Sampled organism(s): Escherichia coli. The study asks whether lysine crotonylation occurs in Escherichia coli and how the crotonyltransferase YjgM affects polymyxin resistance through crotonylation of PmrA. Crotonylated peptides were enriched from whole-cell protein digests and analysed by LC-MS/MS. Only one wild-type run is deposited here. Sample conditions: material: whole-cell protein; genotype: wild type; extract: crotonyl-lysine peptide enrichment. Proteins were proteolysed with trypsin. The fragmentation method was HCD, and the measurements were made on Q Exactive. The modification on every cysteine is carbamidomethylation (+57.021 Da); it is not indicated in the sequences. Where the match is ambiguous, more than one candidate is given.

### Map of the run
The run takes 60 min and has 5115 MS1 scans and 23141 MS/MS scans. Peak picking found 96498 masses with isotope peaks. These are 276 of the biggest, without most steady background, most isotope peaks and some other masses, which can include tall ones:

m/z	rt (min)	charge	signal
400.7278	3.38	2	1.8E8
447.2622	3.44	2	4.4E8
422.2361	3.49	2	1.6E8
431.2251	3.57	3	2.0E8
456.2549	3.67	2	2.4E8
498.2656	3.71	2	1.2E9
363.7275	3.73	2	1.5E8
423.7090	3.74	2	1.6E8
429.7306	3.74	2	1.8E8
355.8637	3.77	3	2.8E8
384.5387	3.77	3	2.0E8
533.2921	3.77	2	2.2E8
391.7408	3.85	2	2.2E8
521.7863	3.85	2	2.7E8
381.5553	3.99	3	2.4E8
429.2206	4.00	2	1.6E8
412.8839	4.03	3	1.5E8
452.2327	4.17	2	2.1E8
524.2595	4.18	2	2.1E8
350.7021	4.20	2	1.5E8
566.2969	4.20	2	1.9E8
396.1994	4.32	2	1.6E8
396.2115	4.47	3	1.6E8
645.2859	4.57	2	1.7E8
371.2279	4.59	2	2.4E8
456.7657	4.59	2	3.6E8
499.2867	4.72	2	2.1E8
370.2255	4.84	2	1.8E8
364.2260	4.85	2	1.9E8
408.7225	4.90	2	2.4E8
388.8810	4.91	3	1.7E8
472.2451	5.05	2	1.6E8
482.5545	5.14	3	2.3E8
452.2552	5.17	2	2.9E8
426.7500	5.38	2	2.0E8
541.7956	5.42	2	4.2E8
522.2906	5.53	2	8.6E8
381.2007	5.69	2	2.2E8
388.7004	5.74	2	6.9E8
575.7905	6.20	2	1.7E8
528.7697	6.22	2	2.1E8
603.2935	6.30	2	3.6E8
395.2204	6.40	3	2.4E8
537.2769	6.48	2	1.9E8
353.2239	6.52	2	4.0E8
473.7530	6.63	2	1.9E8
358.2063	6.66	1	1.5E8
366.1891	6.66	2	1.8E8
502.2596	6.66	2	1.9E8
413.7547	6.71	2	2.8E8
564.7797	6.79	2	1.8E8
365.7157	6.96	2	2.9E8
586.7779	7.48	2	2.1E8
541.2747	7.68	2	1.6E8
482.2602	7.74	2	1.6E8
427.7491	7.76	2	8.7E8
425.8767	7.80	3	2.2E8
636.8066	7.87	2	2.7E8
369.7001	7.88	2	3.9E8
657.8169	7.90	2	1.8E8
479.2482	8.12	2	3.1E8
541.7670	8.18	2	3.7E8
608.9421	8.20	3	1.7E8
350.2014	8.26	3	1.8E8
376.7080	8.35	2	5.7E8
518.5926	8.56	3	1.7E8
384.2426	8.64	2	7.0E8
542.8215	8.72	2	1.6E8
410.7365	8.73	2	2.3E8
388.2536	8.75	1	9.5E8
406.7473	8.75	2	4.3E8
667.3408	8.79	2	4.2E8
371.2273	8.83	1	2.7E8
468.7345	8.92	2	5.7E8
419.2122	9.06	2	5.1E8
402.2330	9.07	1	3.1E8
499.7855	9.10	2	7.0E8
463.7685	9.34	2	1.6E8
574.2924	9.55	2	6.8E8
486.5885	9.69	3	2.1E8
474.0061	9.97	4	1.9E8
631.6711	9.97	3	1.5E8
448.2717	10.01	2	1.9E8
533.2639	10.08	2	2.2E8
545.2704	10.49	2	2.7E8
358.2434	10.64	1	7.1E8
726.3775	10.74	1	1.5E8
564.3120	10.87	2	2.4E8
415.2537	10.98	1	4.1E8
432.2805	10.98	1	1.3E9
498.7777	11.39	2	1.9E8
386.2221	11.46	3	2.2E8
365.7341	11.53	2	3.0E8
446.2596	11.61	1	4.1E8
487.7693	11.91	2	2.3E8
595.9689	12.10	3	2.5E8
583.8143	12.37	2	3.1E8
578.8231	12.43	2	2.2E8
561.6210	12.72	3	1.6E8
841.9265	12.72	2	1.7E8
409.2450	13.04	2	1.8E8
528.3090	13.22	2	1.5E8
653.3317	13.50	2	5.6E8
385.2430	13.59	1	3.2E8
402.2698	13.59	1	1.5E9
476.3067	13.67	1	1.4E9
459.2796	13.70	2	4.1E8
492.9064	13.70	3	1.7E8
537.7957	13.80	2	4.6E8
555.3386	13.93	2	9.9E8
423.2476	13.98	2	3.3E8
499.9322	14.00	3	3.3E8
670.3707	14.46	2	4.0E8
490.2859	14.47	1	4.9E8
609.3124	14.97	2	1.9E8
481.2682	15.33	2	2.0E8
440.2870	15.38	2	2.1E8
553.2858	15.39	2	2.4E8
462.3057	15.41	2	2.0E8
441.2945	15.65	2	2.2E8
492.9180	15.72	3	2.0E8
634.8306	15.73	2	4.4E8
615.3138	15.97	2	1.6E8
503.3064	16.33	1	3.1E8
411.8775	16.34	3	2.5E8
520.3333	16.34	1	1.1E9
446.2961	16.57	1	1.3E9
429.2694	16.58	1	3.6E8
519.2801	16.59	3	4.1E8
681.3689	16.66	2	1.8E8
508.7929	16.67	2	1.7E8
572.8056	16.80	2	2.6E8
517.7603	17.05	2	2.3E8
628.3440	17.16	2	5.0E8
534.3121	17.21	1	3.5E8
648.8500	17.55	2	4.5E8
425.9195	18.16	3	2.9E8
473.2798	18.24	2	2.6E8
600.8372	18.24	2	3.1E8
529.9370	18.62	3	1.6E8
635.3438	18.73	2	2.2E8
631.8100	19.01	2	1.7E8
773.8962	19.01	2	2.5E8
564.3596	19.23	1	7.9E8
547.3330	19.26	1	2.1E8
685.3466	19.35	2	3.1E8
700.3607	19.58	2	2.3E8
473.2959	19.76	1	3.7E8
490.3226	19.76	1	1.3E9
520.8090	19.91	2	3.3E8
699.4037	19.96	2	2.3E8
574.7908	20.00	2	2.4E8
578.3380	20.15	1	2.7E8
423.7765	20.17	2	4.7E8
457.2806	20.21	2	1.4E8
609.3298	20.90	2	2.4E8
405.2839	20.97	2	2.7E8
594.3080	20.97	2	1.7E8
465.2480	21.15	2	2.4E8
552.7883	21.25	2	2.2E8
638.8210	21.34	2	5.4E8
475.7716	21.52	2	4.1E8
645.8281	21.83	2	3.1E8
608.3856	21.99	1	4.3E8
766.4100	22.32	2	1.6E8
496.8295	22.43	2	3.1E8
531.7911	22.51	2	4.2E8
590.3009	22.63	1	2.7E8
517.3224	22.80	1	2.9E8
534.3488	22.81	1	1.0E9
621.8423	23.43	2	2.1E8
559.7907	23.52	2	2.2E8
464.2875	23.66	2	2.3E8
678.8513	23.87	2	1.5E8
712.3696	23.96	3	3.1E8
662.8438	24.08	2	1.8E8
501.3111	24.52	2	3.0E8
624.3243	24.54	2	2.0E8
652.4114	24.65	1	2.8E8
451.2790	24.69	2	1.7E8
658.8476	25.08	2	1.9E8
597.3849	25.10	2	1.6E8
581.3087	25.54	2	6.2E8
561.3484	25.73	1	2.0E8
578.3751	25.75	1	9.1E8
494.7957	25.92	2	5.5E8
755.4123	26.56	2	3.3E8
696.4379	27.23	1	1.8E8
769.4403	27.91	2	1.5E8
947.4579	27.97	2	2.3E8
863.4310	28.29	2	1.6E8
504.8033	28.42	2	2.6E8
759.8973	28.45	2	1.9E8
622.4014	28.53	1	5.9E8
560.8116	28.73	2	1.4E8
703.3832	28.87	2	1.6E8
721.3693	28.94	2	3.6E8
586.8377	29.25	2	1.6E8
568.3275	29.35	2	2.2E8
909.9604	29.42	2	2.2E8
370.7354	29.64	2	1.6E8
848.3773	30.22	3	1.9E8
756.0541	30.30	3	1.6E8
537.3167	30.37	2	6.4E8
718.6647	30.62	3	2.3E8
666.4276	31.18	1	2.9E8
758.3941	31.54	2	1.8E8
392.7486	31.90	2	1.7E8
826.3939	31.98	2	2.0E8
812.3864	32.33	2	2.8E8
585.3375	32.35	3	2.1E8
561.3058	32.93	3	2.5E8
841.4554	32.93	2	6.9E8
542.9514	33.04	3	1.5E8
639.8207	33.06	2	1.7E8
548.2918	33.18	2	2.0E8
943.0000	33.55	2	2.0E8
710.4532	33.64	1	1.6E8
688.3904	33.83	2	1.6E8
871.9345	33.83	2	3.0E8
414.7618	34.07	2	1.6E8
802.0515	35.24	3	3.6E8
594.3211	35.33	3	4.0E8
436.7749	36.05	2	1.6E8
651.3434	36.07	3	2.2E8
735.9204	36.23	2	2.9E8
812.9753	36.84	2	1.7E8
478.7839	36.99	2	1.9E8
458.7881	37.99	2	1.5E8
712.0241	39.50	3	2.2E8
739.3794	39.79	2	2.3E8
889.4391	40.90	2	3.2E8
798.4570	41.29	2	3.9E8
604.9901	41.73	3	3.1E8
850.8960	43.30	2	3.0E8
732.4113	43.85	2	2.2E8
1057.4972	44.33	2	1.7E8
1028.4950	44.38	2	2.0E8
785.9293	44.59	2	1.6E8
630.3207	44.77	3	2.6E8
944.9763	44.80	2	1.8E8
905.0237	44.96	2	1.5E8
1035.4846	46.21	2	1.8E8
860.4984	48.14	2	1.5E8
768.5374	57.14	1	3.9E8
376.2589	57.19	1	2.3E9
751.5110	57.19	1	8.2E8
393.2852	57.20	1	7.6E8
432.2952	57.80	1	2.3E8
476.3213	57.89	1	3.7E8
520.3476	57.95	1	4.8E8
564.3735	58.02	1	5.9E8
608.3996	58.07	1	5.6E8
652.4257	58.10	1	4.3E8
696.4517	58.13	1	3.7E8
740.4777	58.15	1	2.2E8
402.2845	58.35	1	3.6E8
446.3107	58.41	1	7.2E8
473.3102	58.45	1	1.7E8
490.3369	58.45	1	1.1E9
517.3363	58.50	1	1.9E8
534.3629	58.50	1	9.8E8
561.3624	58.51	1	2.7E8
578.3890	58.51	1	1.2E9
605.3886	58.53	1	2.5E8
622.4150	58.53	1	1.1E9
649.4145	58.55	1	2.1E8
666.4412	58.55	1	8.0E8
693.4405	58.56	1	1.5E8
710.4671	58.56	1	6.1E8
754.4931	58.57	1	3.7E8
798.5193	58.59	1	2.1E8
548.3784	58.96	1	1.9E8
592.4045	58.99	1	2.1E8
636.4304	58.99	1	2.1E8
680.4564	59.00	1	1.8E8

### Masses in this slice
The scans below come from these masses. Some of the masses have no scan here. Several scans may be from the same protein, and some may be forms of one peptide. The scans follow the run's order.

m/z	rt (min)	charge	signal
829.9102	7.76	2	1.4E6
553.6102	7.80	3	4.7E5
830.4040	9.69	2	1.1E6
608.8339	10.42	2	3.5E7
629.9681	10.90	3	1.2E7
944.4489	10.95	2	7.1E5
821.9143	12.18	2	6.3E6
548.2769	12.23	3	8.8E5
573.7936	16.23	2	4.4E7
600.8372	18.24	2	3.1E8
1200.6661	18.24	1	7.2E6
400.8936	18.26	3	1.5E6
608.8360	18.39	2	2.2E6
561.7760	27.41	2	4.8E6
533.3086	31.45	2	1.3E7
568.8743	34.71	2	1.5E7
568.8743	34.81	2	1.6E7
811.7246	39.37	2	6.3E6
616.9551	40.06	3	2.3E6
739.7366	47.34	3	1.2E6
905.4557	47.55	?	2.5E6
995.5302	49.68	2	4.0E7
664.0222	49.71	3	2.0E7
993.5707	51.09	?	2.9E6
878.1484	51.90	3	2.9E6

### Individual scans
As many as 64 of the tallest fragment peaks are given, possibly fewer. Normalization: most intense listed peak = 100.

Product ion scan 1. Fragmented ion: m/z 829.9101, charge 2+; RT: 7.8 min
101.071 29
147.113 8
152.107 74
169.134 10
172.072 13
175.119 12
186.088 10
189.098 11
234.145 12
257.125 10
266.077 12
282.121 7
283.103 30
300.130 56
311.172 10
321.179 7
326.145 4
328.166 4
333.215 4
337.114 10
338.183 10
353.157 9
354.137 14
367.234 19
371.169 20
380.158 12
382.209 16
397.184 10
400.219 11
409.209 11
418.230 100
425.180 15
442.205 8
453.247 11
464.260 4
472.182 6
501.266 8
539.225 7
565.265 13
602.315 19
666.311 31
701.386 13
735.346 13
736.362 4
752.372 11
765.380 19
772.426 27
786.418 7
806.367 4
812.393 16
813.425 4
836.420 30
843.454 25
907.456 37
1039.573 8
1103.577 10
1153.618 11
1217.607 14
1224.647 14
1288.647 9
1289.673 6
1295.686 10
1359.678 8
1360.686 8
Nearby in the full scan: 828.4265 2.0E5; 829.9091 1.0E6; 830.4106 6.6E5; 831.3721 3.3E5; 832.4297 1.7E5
First choice: NGQAANK[Crotonyl]AAVTM[Oxidation]PSSK - 0.99
Ions assigned:
mz,ion
418.230,y4
300.130,b3
907.456,y9
666.311,y6
836.420,y8
283.103,b3-NH3
101.071,immonium Q
772.426,y8-CH4SO
843.454,y9-CH4SO
371.169,b4
602.315,y6-CH4SO
765.380,y7
382.209,int ANK[Crotonyl]
425.180,b5-NH3
1217.607,y11
354.137,b4-NH3
735.346,b7-NH3
172.072,b2
565.265,y5
701.386,y7-CH4SO
234.145,y2
400.219,y4-H2O
1153.618,y11-CH4SO
453.247,int AANK[Crotonyl]
752.372,b7
186.088,int GQ
257.125,int GQA
1103.577,y10
311.172,int NK[Crotonyl]
1288.647,y12
353.157,b4-H2O
501.266,y5-CH4SO
1039.573,y10-CH4SO
442.205,b5
147.113,y1
282.121,b3-H2O
539.225,b6-NH3
321.179,y3

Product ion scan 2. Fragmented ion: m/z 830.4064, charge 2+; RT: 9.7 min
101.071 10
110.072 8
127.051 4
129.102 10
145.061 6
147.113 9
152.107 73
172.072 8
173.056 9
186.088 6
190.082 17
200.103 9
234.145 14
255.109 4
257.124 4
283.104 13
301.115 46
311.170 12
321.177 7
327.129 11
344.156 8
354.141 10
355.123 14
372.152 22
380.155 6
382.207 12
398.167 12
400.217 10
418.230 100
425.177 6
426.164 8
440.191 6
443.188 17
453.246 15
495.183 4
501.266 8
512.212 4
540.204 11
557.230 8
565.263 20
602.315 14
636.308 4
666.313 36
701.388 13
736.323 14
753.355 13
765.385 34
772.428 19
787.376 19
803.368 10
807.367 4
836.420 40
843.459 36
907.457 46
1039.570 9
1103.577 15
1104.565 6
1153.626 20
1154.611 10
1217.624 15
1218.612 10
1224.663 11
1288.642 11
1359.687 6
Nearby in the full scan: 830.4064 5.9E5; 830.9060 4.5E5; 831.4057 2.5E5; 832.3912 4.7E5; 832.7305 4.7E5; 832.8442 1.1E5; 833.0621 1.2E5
Against scan 1, the neutral mass is about 0.99 Da heavier. Recurring here: scan 1's y4, y5, y6, y7, y8, y9, y10 and y11. Shifted by that mass: scan 1's b3 to 301.115, b4 to 372.152, b5 to 443.188, b7 to 753.355.
First choice: N[Deamidated]GQAANK[Crotonyl]AAVTM[Oxidation]PSSK - 0.85; or NGQ[Deamidated]AANK[Crotonyl]AAVTM[Oxidation]PSSK - 0.05
Ions assigned, assuming the first:
mz,ion
418.230,y4
301.115,b3
907.457,y9
836.420,y8
666.313,y6
843.459,y9-CH4SO
765.385,y7
372.152,b4
1153.626,y11-CH4SO
565.263,y5
443.188,b5
453.246,int AANK[Crotonyl]
1217.624,y11
1103.577,y10
736.323,b7-NH3
234.145,y2
355.123,b4-NH3
602.315,y6-CH4SO
753.355,b7
701.388,y7-CH4SO
283.104,b3-H2O
311.170,int NK[Crotonyl]
382.207,int ANK[Crotonyl]
1224.663,y12-CH4SO
540.204,b6-NH3
354.141,b4-H2O
101.071,immonium Q
400.217,y4-H2O
129.102,y1-H2O
147.113,y1
173.056,b2
200.103,int QA
501.266,y5-CH4SO
557.230,b6
426.164,b5-NH3
344.156,a4
321.177,y3
425.177,b5-H2O
186.088,int GQ
1359.687,y13
145.061,a2
807.367,b8-NH3
257.124,int GQA

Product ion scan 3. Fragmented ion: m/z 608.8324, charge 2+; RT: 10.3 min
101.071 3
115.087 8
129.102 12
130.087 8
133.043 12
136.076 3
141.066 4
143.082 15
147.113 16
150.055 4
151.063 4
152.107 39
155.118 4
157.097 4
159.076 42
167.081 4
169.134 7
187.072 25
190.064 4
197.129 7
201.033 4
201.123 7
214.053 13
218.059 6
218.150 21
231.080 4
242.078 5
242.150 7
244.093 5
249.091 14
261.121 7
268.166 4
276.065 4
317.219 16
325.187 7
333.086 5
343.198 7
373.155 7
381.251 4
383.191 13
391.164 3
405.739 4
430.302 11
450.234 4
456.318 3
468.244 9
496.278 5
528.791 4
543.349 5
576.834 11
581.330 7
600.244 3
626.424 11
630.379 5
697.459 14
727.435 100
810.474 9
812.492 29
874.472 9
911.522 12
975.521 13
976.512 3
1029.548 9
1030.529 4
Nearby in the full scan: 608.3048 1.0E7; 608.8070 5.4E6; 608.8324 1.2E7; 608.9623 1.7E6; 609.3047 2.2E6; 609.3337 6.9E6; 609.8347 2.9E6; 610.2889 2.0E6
First choice: AAVTM[Oxidation]PSSK[Crotonyl]LK - 0.99
Ions assigned:
mz,ion
727.435,y6
147.113,y1
143.082,b2
975.521,y8
911.522,y8-CH4SO
129.102,y1-H2O
576.834,precursor-CH4SO 2+
874.472,y7
468.244,int PSSK[Crotonyl]
810.474,y7-CH4SO
115.087,a2
130.087,y1-NH3
325.187,b4-H2O
242.150,b3
343.198,b4
581.330,int PSSK[Crotonyl]L
630.379,y5
543.349,y4
528.791,y9-H2O 2+
456.318,y3

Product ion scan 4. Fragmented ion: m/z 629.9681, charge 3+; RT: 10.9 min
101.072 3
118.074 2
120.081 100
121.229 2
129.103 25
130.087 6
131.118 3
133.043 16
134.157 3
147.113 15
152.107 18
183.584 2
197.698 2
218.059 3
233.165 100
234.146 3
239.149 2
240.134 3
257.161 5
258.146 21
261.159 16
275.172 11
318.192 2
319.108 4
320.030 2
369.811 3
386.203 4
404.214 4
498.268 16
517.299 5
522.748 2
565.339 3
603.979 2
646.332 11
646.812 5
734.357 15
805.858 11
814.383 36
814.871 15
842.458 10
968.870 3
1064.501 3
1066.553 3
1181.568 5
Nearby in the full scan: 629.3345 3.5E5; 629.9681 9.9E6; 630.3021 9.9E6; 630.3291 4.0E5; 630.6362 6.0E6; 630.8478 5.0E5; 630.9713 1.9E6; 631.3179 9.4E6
First choice: FICGTQDSHK[Crotonyl]ELEQK - 0.99
Ions assigned:
mz,ion
120.081,immonium F
233.165,a2
814.383,y13 2+
129.103,y1-H2O
258.146,y2-NH3
133.043,immonium C(cam)
261.159,b2
734.357,y12 2+
147.113,y1
275.172,y2
805.858,y13-NH3 2+
842.458,y6
130.087,y1-NH3
517.299,y4
257.161,y2-H2O
646.812,y10-NH3 2+
1181.568,y9
386.203,y3-H2O
404.214,y3
319.108,int CGT
1066.553,y8
218.059,int CG
101.072,immonium Q

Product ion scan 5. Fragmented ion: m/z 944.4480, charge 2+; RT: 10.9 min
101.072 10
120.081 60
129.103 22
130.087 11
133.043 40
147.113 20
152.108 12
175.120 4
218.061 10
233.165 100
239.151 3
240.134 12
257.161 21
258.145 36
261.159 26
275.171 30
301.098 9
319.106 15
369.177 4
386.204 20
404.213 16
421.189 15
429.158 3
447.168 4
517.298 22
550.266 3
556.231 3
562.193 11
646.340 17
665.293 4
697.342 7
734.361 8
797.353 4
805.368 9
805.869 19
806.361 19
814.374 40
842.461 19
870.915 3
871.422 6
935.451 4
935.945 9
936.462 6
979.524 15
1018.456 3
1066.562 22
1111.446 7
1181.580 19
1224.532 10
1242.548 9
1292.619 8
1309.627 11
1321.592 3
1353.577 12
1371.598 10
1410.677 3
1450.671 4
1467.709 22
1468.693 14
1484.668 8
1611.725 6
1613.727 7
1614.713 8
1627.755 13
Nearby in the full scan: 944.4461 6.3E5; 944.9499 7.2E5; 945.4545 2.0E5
The same neutral mass as scan 4, in a different charge state and at about the same time. Recurring here: that scan's y2, y3, y4, y6, y8, y9, y12 2+ and y13 2+.
First choice: FICGTQDSHK[Crotonyl]ELEQK - 0.99
Ions assigned:
mz,ion
233.165,a2
120.081,immonium F
133.043,immonium C(cam)
814.374,y13 2+
258.145,y2-NH3
275.171,y2
261.159,b2
1066.562,y8
1467.709,y12
517.298,y4
129.103,y1-H2O
257.161,y2-H2O
386.204,y3-H2O
147.113,y1
1181.580,y9
842.461,y6
646.340,y5
404.213,y3
979.524,y7
421.189,b3
319.106,int CGT
1353.577,b11-H2O
130.087,y1-NH3
1309.627,y10
1371.598,b11
101.072,immonium Q
218.061,int CG
935.945,precursor-NH3 2+
1242.548,b10
301.098,int CGT-H2O
805.368,y13-H2O 2+
734.361,y12 2+
1292.619,y10-NH3
1484.668,b12
1613.727,b13
935.451,precursor-H2O 2+
1450.671,y12-NH3
447.168,int CGTQ
1410.677,y11
550.266,int SHK[Crotonyl]E
870.915,y14 2+

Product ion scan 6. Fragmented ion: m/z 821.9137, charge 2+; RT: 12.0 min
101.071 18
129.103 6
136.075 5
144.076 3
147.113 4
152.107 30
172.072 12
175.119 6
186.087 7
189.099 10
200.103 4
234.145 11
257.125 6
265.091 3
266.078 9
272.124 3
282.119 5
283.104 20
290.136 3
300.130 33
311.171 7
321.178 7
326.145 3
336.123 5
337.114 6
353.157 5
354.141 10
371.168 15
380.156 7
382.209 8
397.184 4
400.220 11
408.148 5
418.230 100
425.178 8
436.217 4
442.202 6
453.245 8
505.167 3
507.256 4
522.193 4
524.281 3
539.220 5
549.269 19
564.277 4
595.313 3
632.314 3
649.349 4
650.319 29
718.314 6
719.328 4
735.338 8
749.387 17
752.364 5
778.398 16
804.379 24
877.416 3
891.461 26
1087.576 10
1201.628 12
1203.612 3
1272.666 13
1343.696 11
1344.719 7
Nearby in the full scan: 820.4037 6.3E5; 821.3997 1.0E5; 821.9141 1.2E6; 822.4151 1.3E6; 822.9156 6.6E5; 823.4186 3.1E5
Relative to scan 1, this peptide measures about 15.99 Da lighter. Shared peaks include scan 1's b3, b4, b5, b7, y1, y2, y3 and y4. Shifted by that mass: that scan's y5 to 549.269, y6 to 650.319, y7 to 749.387, y9 to 891.461, y10 to 1087.576.
First choice: NGQAANK[Crotonyl]AAVTMPSSK - 0.99
Ions assigned:
mz,ion
418.230,y4
300.130,b3
650.319,y6
891.461,y9
283.104,b3-NH3
549.269,y5
101.071,immonium Q
749.387,y7
371.168,b4
1272.666,y12
172.072,b2
1201.628,y11
400.220,y4-H2O
1343.696,y13
234.145,y2
354.141,b4-NH3
1087.576,y10
735.338,b7-NH3
425.178,b5-NH3
453.245,int AANK[Crotonyl]
382.209,int ANK[Crotonyl]
186.087,int GQ
321.178,y3
311.171,int NK[Crotonyl]
129.103,y1-H2O
442.202,b5
257.125,int GQA
539.220,b6-NH3
282.119,b3-H2O
353.157,b4-H2O
752.364,b7
200.103,int QA
147.113,y1
144.076,a2
632.314,y6-H2O
272.124,int PSS
877.416,b9-NH3

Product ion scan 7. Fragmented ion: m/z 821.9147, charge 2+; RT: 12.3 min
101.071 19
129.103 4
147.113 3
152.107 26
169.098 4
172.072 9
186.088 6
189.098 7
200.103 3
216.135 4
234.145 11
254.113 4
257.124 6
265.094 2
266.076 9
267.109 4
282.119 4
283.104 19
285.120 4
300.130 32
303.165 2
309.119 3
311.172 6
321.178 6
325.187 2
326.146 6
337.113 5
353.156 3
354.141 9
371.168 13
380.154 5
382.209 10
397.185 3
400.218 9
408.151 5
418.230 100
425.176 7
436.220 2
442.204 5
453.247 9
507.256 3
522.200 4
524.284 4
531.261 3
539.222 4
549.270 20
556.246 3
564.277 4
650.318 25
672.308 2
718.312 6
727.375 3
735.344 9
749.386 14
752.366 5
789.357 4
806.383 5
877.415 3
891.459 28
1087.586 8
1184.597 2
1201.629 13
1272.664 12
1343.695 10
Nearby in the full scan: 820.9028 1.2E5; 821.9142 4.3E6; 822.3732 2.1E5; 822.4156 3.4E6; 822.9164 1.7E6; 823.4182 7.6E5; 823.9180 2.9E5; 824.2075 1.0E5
Same precursor as scan 6 and at about the same time. Recurring here: that scan's y5, y6, y7, y9, y10, y11, y12 and y13.
First choice: NGQAANK[Crotonyl]AAVTMPSSK - 0.99
Ions assigned:
mz,ion
418.230,y4
300.130,b3
891.459,y9
650.318,y6
549.270,y5
283.104,b3-NH3
101.071,immonium Q
749.386,y7
371.168,b4
1201.629,y11
1272.664,y12
234.145,y2
382.209,int ANK[Crotonyl]
1343.695,y13
400.218,y4-H2O
453.247,int AANK[Crotonyl]
172.072,b2
735.344,b7-NH3
354.141,b4-NH3
1087.586,y10
425.176,b5-NH3
311.172,int NK[Crotonyl]
321.178,y3
257.124,int GQA
186.088,int GQ
442.204,b5
806.383,b8-NH3
752.366,b7
539.222,b6-NH3
129.103,y1-H2O
282.119,b3-H2O
216.135,y2-H2O
200.103,int QA
877.415,b9-NH3
353.156,b4-H2O
147.113,y1
556.246,b6
727.375,y14-H2O 2+
531.261,y5-H2O
1184.597,y11-NH3
303.165,y3-H2O

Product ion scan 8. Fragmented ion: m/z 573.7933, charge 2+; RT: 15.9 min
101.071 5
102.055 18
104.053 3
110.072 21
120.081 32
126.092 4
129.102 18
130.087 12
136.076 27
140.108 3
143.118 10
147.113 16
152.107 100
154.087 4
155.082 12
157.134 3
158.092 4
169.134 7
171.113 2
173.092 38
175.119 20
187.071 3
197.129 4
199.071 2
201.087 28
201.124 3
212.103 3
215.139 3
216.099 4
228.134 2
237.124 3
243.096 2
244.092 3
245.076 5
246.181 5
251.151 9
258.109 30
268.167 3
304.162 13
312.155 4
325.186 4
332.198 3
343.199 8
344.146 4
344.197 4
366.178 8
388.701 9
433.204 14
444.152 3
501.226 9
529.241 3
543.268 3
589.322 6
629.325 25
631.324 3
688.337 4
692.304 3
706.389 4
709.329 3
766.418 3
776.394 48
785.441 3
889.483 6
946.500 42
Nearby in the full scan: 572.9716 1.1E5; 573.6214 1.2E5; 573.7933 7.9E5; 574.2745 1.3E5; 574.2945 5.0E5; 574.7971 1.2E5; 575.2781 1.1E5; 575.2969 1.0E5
First choice: AEGLFK[Crotonyl]EER - 0.99
Ions assigned:
mz,ion
776.394,y5
946.500,y7
173.092,a2
120.081,immonium F
258.109,b3
201.087,b2
629.325,y4
175.119,y1
102.055,immonium E
433.204,y3
304.162,y2
143.118,int GL-CO
388.701,y5 2+
889.483,y6
344.197,int FK[Crotonyl]
158.092,y1-NH3
187.071,int EG
171.113,int GL

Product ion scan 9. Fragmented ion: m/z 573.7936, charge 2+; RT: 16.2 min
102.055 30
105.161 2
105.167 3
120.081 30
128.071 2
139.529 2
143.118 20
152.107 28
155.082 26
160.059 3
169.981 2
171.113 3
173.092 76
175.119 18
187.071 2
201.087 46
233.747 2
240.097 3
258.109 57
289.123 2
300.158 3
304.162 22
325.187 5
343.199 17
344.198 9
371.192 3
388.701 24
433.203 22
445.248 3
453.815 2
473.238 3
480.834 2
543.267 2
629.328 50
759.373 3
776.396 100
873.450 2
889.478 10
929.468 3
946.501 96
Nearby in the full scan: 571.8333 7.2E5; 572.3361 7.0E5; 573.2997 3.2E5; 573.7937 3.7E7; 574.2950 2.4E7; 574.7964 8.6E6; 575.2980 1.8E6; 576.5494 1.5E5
Same precursor as scan 8 and at about the same time. The peaks in common include that scan's y1, y2, y3, y4, y5, y5 2+, y6 and y7.
First choice: AEGLFK[Crotonyl]EER - 0.99
Ions assigned:
mz,ion
776.396,y5
946.501,y7
173.092,a2
258.109,b3
629.328,y4
201.087,b2
120.081,immonium F
102.055,immonium E
388.701,y5 2+
304.162,y2
433.203,y3
143.118,int GL-CO
175.119,y1
343.199,a4
889.478,y6
344.198,int FK[Crotonyl]
445.248,y6 2+
300.158,int EGL
759.373,y5-NH3
240.097,b3-H2O
929.468,y7-NH3
371.192,b4
473.238,int FK[Crotonyl]E
171.113,int GL
187.071,int EG

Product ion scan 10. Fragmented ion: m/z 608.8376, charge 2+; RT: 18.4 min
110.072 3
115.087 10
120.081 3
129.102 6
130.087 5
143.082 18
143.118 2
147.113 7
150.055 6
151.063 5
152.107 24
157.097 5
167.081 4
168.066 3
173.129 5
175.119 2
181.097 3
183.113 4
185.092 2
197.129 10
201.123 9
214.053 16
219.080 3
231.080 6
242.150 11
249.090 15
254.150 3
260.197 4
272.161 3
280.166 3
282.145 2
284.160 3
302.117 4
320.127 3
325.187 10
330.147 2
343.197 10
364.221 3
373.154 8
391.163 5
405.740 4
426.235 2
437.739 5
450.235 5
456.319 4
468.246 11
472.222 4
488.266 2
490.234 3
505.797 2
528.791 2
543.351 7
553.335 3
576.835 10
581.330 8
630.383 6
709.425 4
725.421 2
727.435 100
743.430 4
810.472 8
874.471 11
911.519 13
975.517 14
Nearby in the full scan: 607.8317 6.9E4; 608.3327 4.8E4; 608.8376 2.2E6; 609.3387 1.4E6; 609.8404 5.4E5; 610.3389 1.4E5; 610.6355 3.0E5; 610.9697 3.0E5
The same precursor as scan 3, but 8 min later. Recurring here: that scan's b4, y1, y3, y4, y5, y6, y7 and y8.
First choice: AAVTM[Oxidation]PSSK[Crotonyl]LK - 0.90
Ions assigned:
mz,ion
727.435,y6
143.082,b2
249.090,int TM[Oxidation]
975.517,y8
911.519,y8-CH4SO
242.150,b3
874.471,y7
468.246,int PSSK[Crotonyl]
325.187,b4-H2O
343.197,b4
576.835,precursor-CH4SO 2+
115.087,a2
201.123,int VT
810.472,y7-CH4SO
581.330,int PSSK[Crotonyl]L
147.113,y1
543.351,y4
129.102,y1-H2O
231.080,int TM[Oxidation]-H2O
630.383,y5
157.097,int PS-CO
173.129,int VT-CO
130.087,y1-NH3
437.739,y7 2+
456.319,y3
167.081,int PS-H2O
260.197,y2
709.425,y6-H2O
183.113,int VT-H2O
405.740,y7-CH4SO 2+
472.222,b5-H2O
364.221,y6 2+
284.160,int SK[Crotonyl]
254.150,int AVT-H2O
272.161,int AVT
490.234,b5
426.235,b5-CH4SO
528.791,y9-H2O 2+
185.092,int PS
488.266,y8 2+

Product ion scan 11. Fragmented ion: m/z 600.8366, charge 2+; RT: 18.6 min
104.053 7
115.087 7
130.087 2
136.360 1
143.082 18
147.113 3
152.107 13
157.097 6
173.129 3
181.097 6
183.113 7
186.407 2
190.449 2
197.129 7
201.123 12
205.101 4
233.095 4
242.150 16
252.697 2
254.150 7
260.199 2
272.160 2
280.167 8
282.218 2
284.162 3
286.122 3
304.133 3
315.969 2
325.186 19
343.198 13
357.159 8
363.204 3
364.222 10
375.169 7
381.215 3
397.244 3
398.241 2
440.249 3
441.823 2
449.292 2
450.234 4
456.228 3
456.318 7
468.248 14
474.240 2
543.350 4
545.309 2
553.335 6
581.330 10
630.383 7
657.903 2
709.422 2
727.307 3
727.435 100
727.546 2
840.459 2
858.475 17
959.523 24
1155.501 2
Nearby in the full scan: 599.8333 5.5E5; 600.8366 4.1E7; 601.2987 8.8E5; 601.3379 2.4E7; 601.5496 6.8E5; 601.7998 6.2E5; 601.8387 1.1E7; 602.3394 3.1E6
Compared with scan 3, this peptide measures about 15.99 Da lighter. The peaks in common include scan 3's b2, b3, b4, y1, y3, y4, y5 and y6. Moved by the same mass: that scan's y7 to 858.475, y8 to 959.523.
First choice: AAVTMPSSK[Crotonyl]LK - 0.99
Ions assigned:
mz,ion
727.435,y6
959.523,y8
325.186,b4-H2O
143.082,b2
858.475,y7
242.150,b3
468.248,int PSSK[Crotonyl]
343.198,b4
201.123,int VT
364.222,y6 2+
581.330,int PSSK[Crotonyl]L
104.053,immonium M
115.087,a2
254.150,int AVT-H2O
630.383,y5
456.318,y3
183.113,int VT-H2O
543.350,y4
233.095,int TM
205.101,int TM-CO
397.244,int SK[Crotonyl]L
147.113,y1
284.162,int SK[Crotonyl]
173.129,int VT-CO
456.228,b5-H2O
272.160,int AVT
474.240,b5
840.459,y7-H2O
130.087,y1-NH3
709.422,y6-H2O
260.199,y2

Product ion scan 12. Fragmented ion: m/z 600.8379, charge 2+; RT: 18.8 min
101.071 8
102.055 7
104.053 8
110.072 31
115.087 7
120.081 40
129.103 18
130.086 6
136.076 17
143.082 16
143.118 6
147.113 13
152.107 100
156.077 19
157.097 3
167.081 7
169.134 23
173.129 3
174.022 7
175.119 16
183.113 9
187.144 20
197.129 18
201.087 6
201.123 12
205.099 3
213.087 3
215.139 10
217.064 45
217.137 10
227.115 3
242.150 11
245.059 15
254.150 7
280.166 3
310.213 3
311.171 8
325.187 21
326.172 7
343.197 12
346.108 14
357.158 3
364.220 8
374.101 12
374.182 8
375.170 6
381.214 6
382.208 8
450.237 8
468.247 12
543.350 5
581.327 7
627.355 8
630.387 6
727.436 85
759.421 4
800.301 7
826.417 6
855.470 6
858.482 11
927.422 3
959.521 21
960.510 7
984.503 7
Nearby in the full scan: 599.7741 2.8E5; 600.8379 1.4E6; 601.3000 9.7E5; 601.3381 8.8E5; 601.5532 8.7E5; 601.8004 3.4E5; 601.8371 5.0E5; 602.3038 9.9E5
The same precursor as scan 11 and at about the same time. Shared peaks include that scan's b4, y1, y4, y5, y6, y6 2+, y7 and y8.
First choice: AAVTMPSSK[Crotonyl]LK - 0.98
Ions assigned:
mz,ion
727.436,y6
325.187,b4-H2O
959.521,y8
129.103,y1-H2O
143.082,b2
147.113,y1
468.247,int PSSK[Crotonyl]
343.197,b4
858.482,y7
242.150,b3
104.053,immonium M
364.220,y6 2+
115.087,a2
581.327,int PSSK[Crotonyl]L
130.086,y1-NH3
630.387,y5
543.350,y4

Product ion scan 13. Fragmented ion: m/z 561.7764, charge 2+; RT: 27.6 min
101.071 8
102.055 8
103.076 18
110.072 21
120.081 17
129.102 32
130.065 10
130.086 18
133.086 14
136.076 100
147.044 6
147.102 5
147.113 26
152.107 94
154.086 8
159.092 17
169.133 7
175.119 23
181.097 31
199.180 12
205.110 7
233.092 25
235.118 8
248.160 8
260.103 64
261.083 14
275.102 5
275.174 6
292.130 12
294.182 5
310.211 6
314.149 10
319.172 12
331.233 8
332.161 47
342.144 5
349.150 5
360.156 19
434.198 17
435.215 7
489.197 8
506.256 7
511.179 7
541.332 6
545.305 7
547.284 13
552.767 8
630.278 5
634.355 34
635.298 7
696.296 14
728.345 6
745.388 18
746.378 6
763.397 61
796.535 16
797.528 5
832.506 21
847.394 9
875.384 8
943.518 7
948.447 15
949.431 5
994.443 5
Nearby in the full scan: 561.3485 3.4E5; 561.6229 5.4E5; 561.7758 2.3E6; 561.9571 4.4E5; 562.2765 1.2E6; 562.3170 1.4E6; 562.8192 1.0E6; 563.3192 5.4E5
First choice: unidentified

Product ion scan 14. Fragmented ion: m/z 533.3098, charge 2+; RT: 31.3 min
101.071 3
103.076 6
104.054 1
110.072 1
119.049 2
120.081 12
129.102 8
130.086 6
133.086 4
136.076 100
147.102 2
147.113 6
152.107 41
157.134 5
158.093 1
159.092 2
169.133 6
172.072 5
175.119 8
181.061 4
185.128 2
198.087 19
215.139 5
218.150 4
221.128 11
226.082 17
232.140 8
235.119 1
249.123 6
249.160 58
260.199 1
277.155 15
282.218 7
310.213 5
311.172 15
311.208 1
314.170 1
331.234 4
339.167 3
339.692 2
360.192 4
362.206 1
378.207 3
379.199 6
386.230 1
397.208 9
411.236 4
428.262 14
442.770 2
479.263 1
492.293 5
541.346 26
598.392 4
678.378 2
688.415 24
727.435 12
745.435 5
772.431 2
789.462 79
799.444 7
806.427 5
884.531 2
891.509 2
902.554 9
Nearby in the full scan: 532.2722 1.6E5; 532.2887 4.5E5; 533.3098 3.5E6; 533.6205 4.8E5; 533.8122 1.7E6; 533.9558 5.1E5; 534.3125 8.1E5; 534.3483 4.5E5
First choice: YLTFLK[Crotonyl]GR - 0.99
Ions assigned:
mz,ion
136.076,immonium Y
789.462,y6
249.160,a2
541.346,y4
688.415,y5
277.155,b2
428.262,y3
120.081,immonium F
221.128,int TF-CO
902.554,y7
232.140,y2
175.119,y1
282.218,int LK[Crotonyl]-CO
249.123,int TF
310.213,int LK[Crotonyl]
215.139,int LT
360.192,b3-H2O
411.236,y3-NH3
378.207,b3
442.770,y7-H2O 2+
884.531,y7-H2O
772.431,y6-NH3
362.206,int LTF
158.093,y1-NH3
386.230,y6-H2O 2+

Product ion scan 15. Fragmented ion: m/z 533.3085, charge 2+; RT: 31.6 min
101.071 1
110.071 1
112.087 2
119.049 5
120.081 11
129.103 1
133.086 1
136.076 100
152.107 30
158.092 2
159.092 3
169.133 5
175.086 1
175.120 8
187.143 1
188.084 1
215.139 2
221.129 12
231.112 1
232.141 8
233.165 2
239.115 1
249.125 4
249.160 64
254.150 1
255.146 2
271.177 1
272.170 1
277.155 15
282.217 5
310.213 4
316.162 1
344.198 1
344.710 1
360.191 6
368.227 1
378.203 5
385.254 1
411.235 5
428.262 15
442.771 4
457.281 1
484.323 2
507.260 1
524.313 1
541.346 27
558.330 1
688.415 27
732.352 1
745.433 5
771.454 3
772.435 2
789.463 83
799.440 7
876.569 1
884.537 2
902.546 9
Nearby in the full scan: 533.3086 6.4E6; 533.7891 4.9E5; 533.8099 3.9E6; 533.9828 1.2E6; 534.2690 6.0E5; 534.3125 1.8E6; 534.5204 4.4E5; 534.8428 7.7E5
Same precursor as scan 14 and at about the same time. The peaks in common include scan 14's b3, y1, y2, y3, y4, y5, y6 and y7.
First choice: YLTFLK[Crotonyl]GR - 0.99
Ions assigned:
mz,ion
136.076,immonium Y
789.463,y6
249.160,a2
541.346,y4
688.415,y5
428.262,y3
277.155,b2
221.129,int TF-CO
120.081,immonium F
902.546,y7
232.141,y2
175.120,y1
360.191,b3-H2O
411.235,y3-NH3
282.217,int LK[Crotonyl]-CO
378.203,b3
249.125,int TF
310.213,int LK[Crotonyl]
442.771,y7-H2O 2+
771.454,y6-H2O
215.139,int LT
884.537,y7-H2O
158.092,y1-NH3
772.435,y6-NH3
112.087,immonium R-NH3
507.260,b4-H2O
187.143,int LT-CO
231.112,int TF-H2O
457.281,int FLK[Crotonyl]
558.330,int TFLK[Crotonyl]
344.710,y5 2+
271.177,y4 2+
254.150,int K[Crotonyl]G

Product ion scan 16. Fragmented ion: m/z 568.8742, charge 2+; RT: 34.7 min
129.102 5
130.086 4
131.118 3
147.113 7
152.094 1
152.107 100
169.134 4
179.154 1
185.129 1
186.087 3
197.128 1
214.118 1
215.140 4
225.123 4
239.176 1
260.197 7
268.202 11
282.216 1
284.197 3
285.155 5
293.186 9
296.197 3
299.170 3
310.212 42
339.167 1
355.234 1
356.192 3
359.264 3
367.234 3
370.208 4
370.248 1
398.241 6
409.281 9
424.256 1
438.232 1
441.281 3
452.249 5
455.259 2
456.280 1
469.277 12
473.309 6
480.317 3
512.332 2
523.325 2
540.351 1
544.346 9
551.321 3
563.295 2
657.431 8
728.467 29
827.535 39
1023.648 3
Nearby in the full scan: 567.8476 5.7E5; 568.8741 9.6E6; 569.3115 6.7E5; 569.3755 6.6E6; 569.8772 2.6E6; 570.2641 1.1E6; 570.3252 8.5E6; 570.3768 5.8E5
First choice: LK[Crotonyl]VAIANVLK - 0.99
Ions assigned:
mz,ion
310.212,b2
827.535,y8
728.467,y7
268.202,int K[Crotonyl]V-CO
293.186,b2-NH3
409.281,b3
544.346,y5
657.431,y6
147.113,y1
260.197,y2
473.309,y4
398.241,int IANV
285.155,int ANV
129.102,y1-H2O
370.208,int AIAN
130.086,y1-NH3
1023.648,y9
284.197,int VAI
296.197,int K[Crotonyl]V
299.170,int IAN
480.317,b4
367.234,int K[Crotonyl]VA
186.087,int AN
359.264,y3
512.332,y9 2+
355.234,int VAIA
456.280,y4-NH3
185.129,int AI
282.216,a2
214.118,int NV

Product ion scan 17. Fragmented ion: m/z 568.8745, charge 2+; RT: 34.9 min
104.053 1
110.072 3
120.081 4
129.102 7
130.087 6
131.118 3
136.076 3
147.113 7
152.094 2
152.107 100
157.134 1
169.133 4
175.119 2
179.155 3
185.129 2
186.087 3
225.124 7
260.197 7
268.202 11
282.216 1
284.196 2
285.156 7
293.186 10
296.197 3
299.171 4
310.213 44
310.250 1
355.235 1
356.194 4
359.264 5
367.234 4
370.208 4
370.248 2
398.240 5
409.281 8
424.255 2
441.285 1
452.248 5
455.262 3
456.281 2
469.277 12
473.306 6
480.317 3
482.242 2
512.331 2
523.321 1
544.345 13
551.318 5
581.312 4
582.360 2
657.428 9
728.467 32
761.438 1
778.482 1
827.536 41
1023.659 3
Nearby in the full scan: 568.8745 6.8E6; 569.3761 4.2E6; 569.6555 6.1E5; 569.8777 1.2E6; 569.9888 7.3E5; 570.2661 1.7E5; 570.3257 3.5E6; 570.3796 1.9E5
Same precursor as scan 16 and at about the same time. The peaks in common include scan 16's y3, y4, y5, y6, y7, y8, y9 and y9 2+.
First choice: LK[Crotonyl]VAIANVLK - 0.99
Ions assigned:
mz,ion
310.213,b2
827.536,y8
728.467,y7
544.345,y5
268.202,int K[Crotonyl]V-CO
293.186,b2-NH3
657.428,y6
409.281,b3
285.156,int ANV
147.113,y1
260.197,y2
129.102,y1-H2O
473.306,y4
130.087,y1-NH3
359.264,y3
398.240,int IANV
299.171,int IAN
367.234,int K[Crotonyl]VA
370.208,int AIAN
480.317,b4
296.197,int K[Crotonyl]V
186.087,int AN
1023.659,y9
512.331,y9 2+
185.129,int AI
284.196,int VAI
456.281,y4-NH3
282.216,a2
157.134,int AI-CO
778.482,b7
355.235,int VAIA

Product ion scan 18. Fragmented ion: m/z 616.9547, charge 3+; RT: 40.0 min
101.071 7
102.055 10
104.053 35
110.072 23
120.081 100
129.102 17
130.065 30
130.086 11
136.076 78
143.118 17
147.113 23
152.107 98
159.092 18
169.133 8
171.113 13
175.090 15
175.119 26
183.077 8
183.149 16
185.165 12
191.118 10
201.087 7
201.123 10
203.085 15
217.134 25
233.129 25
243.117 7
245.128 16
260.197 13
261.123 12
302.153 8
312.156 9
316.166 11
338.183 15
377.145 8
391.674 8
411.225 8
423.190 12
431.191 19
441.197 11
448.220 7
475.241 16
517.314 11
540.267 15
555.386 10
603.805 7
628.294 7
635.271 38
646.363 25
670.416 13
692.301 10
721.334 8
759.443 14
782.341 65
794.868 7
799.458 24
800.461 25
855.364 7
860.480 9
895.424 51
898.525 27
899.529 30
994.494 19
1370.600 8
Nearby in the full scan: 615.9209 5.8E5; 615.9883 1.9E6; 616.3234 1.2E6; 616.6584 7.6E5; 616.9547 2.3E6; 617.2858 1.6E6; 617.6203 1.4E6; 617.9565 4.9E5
First choice: YPFADGGFVLFCHYR - 0.99
Ions assigned:
mz,ion
120.081,immonium F
136.076,immonium Y
782.341,y5
895.424,y6
635.271,y4
175.119,y1
233.129,a2
217.134,int PF-CO
110.072,immonium H
994.494,y7
431.191,int PFAD
475.241,y3
245.128,int PF
338.183,y2
261.123,b2
316.166,int PFA
377.145,int DGGF
391.674,y5 2+
721.334,y12 2+
448.220,y6 2+
794.868,y13 2+
855.364,b8
243.117,b2-H2O

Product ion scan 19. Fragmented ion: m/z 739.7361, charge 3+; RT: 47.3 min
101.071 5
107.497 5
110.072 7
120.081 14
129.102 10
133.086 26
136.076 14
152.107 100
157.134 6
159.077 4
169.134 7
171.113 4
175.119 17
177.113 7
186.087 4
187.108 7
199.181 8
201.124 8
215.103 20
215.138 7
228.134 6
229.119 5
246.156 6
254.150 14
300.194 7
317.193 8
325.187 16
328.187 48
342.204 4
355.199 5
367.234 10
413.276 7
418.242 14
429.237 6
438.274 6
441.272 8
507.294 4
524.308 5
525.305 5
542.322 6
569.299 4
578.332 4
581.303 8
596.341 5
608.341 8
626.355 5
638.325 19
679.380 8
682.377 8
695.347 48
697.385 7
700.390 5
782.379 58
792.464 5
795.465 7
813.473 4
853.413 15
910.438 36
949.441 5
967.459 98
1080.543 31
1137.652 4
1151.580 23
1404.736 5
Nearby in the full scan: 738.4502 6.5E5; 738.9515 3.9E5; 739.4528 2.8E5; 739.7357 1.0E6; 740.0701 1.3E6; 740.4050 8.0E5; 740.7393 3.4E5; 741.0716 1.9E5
First choice: VDIITGTLGK[Crotonyl]ALGGASGGYTAAR - 0.99
Ions assigned:
mz,ion
967.459,y11
782.379,y8
695.347,y7
328.187,b3
910.438,y10
1080.543,y12
1151.580,y13
215.103,b2
638.325,y6
175.119,y1
325.187,int GK[Crotonyl]A
853.413,y9
254.150,int GK[Crotonyl]
136.076,immonium Y
418.242,y4
367.234,int LGK[Crotonyl]
581.303,y5
201.124,int DI-CO
441.272,b4
682.377,b7-H2O
317.193,y3
413.276,a4
300.194,a3
215.138,int IT
187.108,a2
795.465,b8-H2O
246.156,y2
438.274,int LGK[Crotonyl]A
228.134,int LGG
542.322,b5
949.441,y11-H2O
700.390,b7
1404.736,y15
229.119,int DI
524.308,b5-H2O
186.087,int GGA
171.113,int LG
159.077,int TG
342.204,int DII
1137.652,b11
813.473,b8

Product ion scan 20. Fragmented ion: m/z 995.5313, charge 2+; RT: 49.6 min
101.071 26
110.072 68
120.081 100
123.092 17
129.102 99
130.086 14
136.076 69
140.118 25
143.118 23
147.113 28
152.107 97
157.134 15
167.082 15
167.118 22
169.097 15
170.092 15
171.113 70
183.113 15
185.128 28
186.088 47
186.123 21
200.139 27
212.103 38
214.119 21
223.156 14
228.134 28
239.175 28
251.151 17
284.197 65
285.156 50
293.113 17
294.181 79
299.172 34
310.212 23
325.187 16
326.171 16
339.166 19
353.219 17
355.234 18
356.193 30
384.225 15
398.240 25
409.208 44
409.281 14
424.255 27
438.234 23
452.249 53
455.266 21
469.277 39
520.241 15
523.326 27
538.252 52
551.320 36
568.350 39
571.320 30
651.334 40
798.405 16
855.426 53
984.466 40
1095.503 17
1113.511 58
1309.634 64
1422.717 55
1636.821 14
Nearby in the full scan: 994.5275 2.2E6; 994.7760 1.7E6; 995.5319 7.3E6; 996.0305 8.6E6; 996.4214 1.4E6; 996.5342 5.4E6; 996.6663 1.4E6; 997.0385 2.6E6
First choice: VAIANVLK[Crotonyl]EEGFIEDFK - 0.99
Ions assigned:
mz,ion
120.081,immonium F
129.102,y1-H2O
294.181,y2
171.113,b2
284.197,b3
1309.634,y10
1113.511,y9
1422.717,y11
452.249,b5-NH3
855.426,y7
538.252,y4
285.156,int ANV
186.088,int AN
409.208,y3
984.466,y8
651.334,y5
568.350,b6
469.277,b5
551.320,b6-NH3
299.172,int IAN
185.128,int AI
147.113,y1
523.326,int NVLK[Crotonyl]
398.240,int IANV
143.118,a2
310.212,int LK[Crotonyl]
214.119,int NV
186.123,int NV-CO
355.234,b4
1095.503,y9-H2O
798.405,y6
326.171,int K[Crotonyl]E
520.241,y4-H2O
157.134,int AI-CO
130.086,y1-NH3
409.281,int VLK[Crotonyl]

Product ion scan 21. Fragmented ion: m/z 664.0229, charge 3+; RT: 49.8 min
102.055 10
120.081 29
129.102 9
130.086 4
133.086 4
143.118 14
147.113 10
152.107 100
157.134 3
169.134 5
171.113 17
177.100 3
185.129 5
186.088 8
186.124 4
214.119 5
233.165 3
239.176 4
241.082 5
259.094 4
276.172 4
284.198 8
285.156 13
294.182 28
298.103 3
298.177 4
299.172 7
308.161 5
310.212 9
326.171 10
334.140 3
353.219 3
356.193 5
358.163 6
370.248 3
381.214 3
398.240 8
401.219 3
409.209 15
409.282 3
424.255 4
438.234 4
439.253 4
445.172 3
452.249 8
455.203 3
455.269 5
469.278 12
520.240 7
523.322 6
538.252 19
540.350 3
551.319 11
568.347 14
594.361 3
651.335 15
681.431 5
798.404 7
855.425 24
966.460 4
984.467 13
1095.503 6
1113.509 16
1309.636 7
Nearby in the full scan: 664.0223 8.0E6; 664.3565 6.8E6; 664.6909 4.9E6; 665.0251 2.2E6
Same neutral mass as scan 20, at another charge and at about the same time. Recurring here: that scan's y3, y4, y5, y6, y7, y8, y9 and y10.
First choice: VAIANVLK[Crotonyl]EEGFIEDFK - 0.98
Ions assigned:
mz,ion
120.081,immonium F
294.182,y2
855.425,y7
538.252,y4
171.113,b2
1113.509,y9
651.335,y5
409.209,y3
143.118,a2
568.347,b6
285.156,int ANV
984.467,y8
469.278,b5
551.319,b6-NH3
102.055,immonium E
326.171,y5 2+
147.113,y1
310.212,int LK[Crotonyl]
129.102,y1-H2O
452.249,b5-NH3
398.240,int IANV
186.088,int AN
284.198,b3
1309.636,y10
798.404,y6
520.240,y4-H2O
299.172,int IAN
358.163,int IED
523.322,int NVLK[Crotonyl]
1095.503,y9-H2O
214.119,int NV
681.431,b7
185.129,int AI
241.082,int EE-H2O
186.124,int NV-CO
130.086,y1-NH3
439.253,int LK[Crotonyl]E
966.460,y8-H2O
259.094,int EE
276.172,y2-H2O
409.282,int VLK[Crotonyl]
157.134,int AI-CO
334.140,int EGF
540.350,a6

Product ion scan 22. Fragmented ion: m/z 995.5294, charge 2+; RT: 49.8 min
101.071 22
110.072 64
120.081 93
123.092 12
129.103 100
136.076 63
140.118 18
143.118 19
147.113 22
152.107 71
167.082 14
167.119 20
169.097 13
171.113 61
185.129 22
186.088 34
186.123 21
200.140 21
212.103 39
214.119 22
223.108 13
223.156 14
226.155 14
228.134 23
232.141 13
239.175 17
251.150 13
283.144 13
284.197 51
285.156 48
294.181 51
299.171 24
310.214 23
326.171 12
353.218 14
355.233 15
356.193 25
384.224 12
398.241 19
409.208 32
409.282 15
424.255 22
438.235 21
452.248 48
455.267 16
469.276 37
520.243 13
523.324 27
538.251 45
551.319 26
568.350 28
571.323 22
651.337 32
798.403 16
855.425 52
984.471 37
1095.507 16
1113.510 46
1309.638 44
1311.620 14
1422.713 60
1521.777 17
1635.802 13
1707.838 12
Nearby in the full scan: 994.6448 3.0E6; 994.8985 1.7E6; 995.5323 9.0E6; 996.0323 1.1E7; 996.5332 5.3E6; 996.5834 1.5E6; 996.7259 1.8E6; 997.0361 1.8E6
Same neutral mass as scan 21, at another charge and at about the same time. Recurring here: that scan's y3, y4, y5, y6, y7, y8, y9 and y10.
First choice: VAIANVLK[Crotonyl]EEGFIEDFK - 0.99
Ions assigned:
mz,ion
129.103,y1-H2O
120.081,immonium F
171.113,b2
1422.713,y11
855.425,y7
294.181,y2
284.197,b3
285.156,int ANV
452.248,b5-NH3
1113.510,y9
538.251,y4
1309.638,y10
469.276,b5
984.471,y8
186.088,int AN
409.208,y3
651.337,y5
568.350,b6
523.324,int NVLK[Crotonyl]
551.319,b6-NH3
299.171,int IAN
310.214,int LK[Crotonyl]
185.129,int AI
214.119,int NV
147.113,y1
186.123,int NV-CO
143.118,a2
398.241,int IANV
1521.777,y12
798.403,y6
1095.507,y9-H2O
355.233,b4
409.282,int VLK[Crotonyl]
520.243,y4-H2O
326.171,int K[Crotonyl]E

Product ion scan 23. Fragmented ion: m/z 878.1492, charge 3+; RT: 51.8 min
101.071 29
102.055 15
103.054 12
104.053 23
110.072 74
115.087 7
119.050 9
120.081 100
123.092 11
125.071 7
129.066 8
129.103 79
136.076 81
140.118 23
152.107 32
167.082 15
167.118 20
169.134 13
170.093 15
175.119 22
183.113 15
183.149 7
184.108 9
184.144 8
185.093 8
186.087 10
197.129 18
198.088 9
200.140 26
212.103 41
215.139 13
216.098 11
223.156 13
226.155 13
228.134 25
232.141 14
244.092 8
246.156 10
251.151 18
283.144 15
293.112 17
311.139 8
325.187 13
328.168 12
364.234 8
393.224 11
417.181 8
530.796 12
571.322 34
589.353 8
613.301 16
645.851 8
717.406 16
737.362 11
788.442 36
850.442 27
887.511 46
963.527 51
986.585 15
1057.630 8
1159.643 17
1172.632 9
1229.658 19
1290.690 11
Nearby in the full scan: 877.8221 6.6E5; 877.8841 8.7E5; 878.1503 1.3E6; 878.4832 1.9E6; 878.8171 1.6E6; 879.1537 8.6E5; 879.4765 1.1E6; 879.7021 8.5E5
First choice: TLAGADHAIIPVMLGDAVVAQK[Crotonyl]FAR - 0.90
Ions assigned:
mz,ion
120.081,immonium F
110.072,immonium H
963.527,b10
887.511,y7
788.442,y6
571.322,b12-H2O 2+
101.071,immonium Q
850.442,b9
104.053,immonium M
175.119,y1
1229.658,y11
197.129,b2-H2O
1159.643,b12
717.406,y5
613.301,int PVMLGD
986.585,y8
325.187,b4-H2O
215.139,b2
530.796,b11 2+
328.168,int PVM
393.224,y3
737.362,b8
1290.690,b13
246.156,y2
1172.632,y10
589.353,y4
129.066,int AG
417.181,int MLGD
1057.630,y9
244.092,int GAD
645.851,b13 2+

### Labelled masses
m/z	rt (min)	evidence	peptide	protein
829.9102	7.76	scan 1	NGQAANK[Crotonyl]AAVTM[Oxidation]PSSK	rpsH
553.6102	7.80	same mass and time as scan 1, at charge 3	NGQAANK[Crotonyl]AAVTM[Oxidation]PSSK	rpsH
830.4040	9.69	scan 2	N[Deamidated]GQAANK[Crotonyl]AAVTM[Oxidation]PSSK	rpsH
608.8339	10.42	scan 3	AAVTM[Oxidation]PSSK[Crotonyl]LK	rpsH
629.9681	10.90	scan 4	FICGTQDSHK[Crotonyl]ELEQK	kbl
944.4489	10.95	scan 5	FICGTQDSHK[Crotonyl]ELEQK	kbl
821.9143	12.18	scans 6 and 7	NGQAANK[Crotonyl]AAVTMPSSK	rpsH
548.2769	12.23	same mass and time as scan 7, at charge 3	NGQAANK[Crotonyl]AAVTMPSSK	rpsH
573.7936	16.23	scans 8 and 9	AEGLFK[Crotonyl]EER	kbl
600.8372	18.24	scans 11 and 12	AAVTMPSSK[Crotonyl]LK	rpsH
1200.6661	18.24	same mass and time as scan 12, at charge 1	AAVTMPSSK[Crotonyl]LK	rpsH
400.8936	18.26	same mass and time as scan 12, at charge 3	AAVTMPSSK[Crotonyl]LK	rpsH
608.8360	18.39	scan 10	AAVTM[Oxidation]PSSK[Crotonyl]LK	rpsH
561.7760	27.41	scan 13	no label	-
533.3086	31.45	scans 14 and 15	YLTFLK[Crotonyl]GR	yejK
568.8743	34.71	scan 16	LK[Crotonyl]VAIANVLK	rpsH
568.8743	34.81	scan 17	LK[Crotonyl]VAIANVLK	rpsH
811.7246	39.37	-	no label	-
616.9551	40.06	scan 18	YPFADGGFVLFCHYR	yejK
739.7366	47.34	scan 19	VDIITGTLGK[Crotonyl]ALGGASGGYTAAR	kbl
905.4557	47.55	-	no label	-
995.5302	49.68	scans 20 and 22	VAIANVLK[Crotonyl]EEGFIEDFK	rpsH
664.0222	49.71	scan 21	VAIANVLK[Crotonyl]EEGFIEDFK	rpsH
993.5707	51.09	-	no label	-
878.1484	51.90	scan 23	TLAGADHAIIPVMLGDAVVAQK[Crotonyl]FAR	kbl

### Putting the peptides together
- Scans 1, 2, 3, 6, 7, 10, 11, 12, 16, 17, 20, 21 and 22: 4 peptides of Small ribosomal subunit protein uS8 (rpsH, P0A7W9). These scans cover residues 16-50 of its 130 residues.
- Scans 4, 5, 8, 9, 19 and 23: 4 peptides of 2-amino-3-ketobutyrate coenzyme A ligase (kbl, P0AB78). These scans cover residues 18-26, 81-95, 235-257 and 319-343 of its 398 residues.
- Scans 14, 15 and 18: 2 peptides of Nucleoid-associated protein YejK (yejK, Q8XE68). These scans cover residues 95-109 and 166-173 of its 335 residues.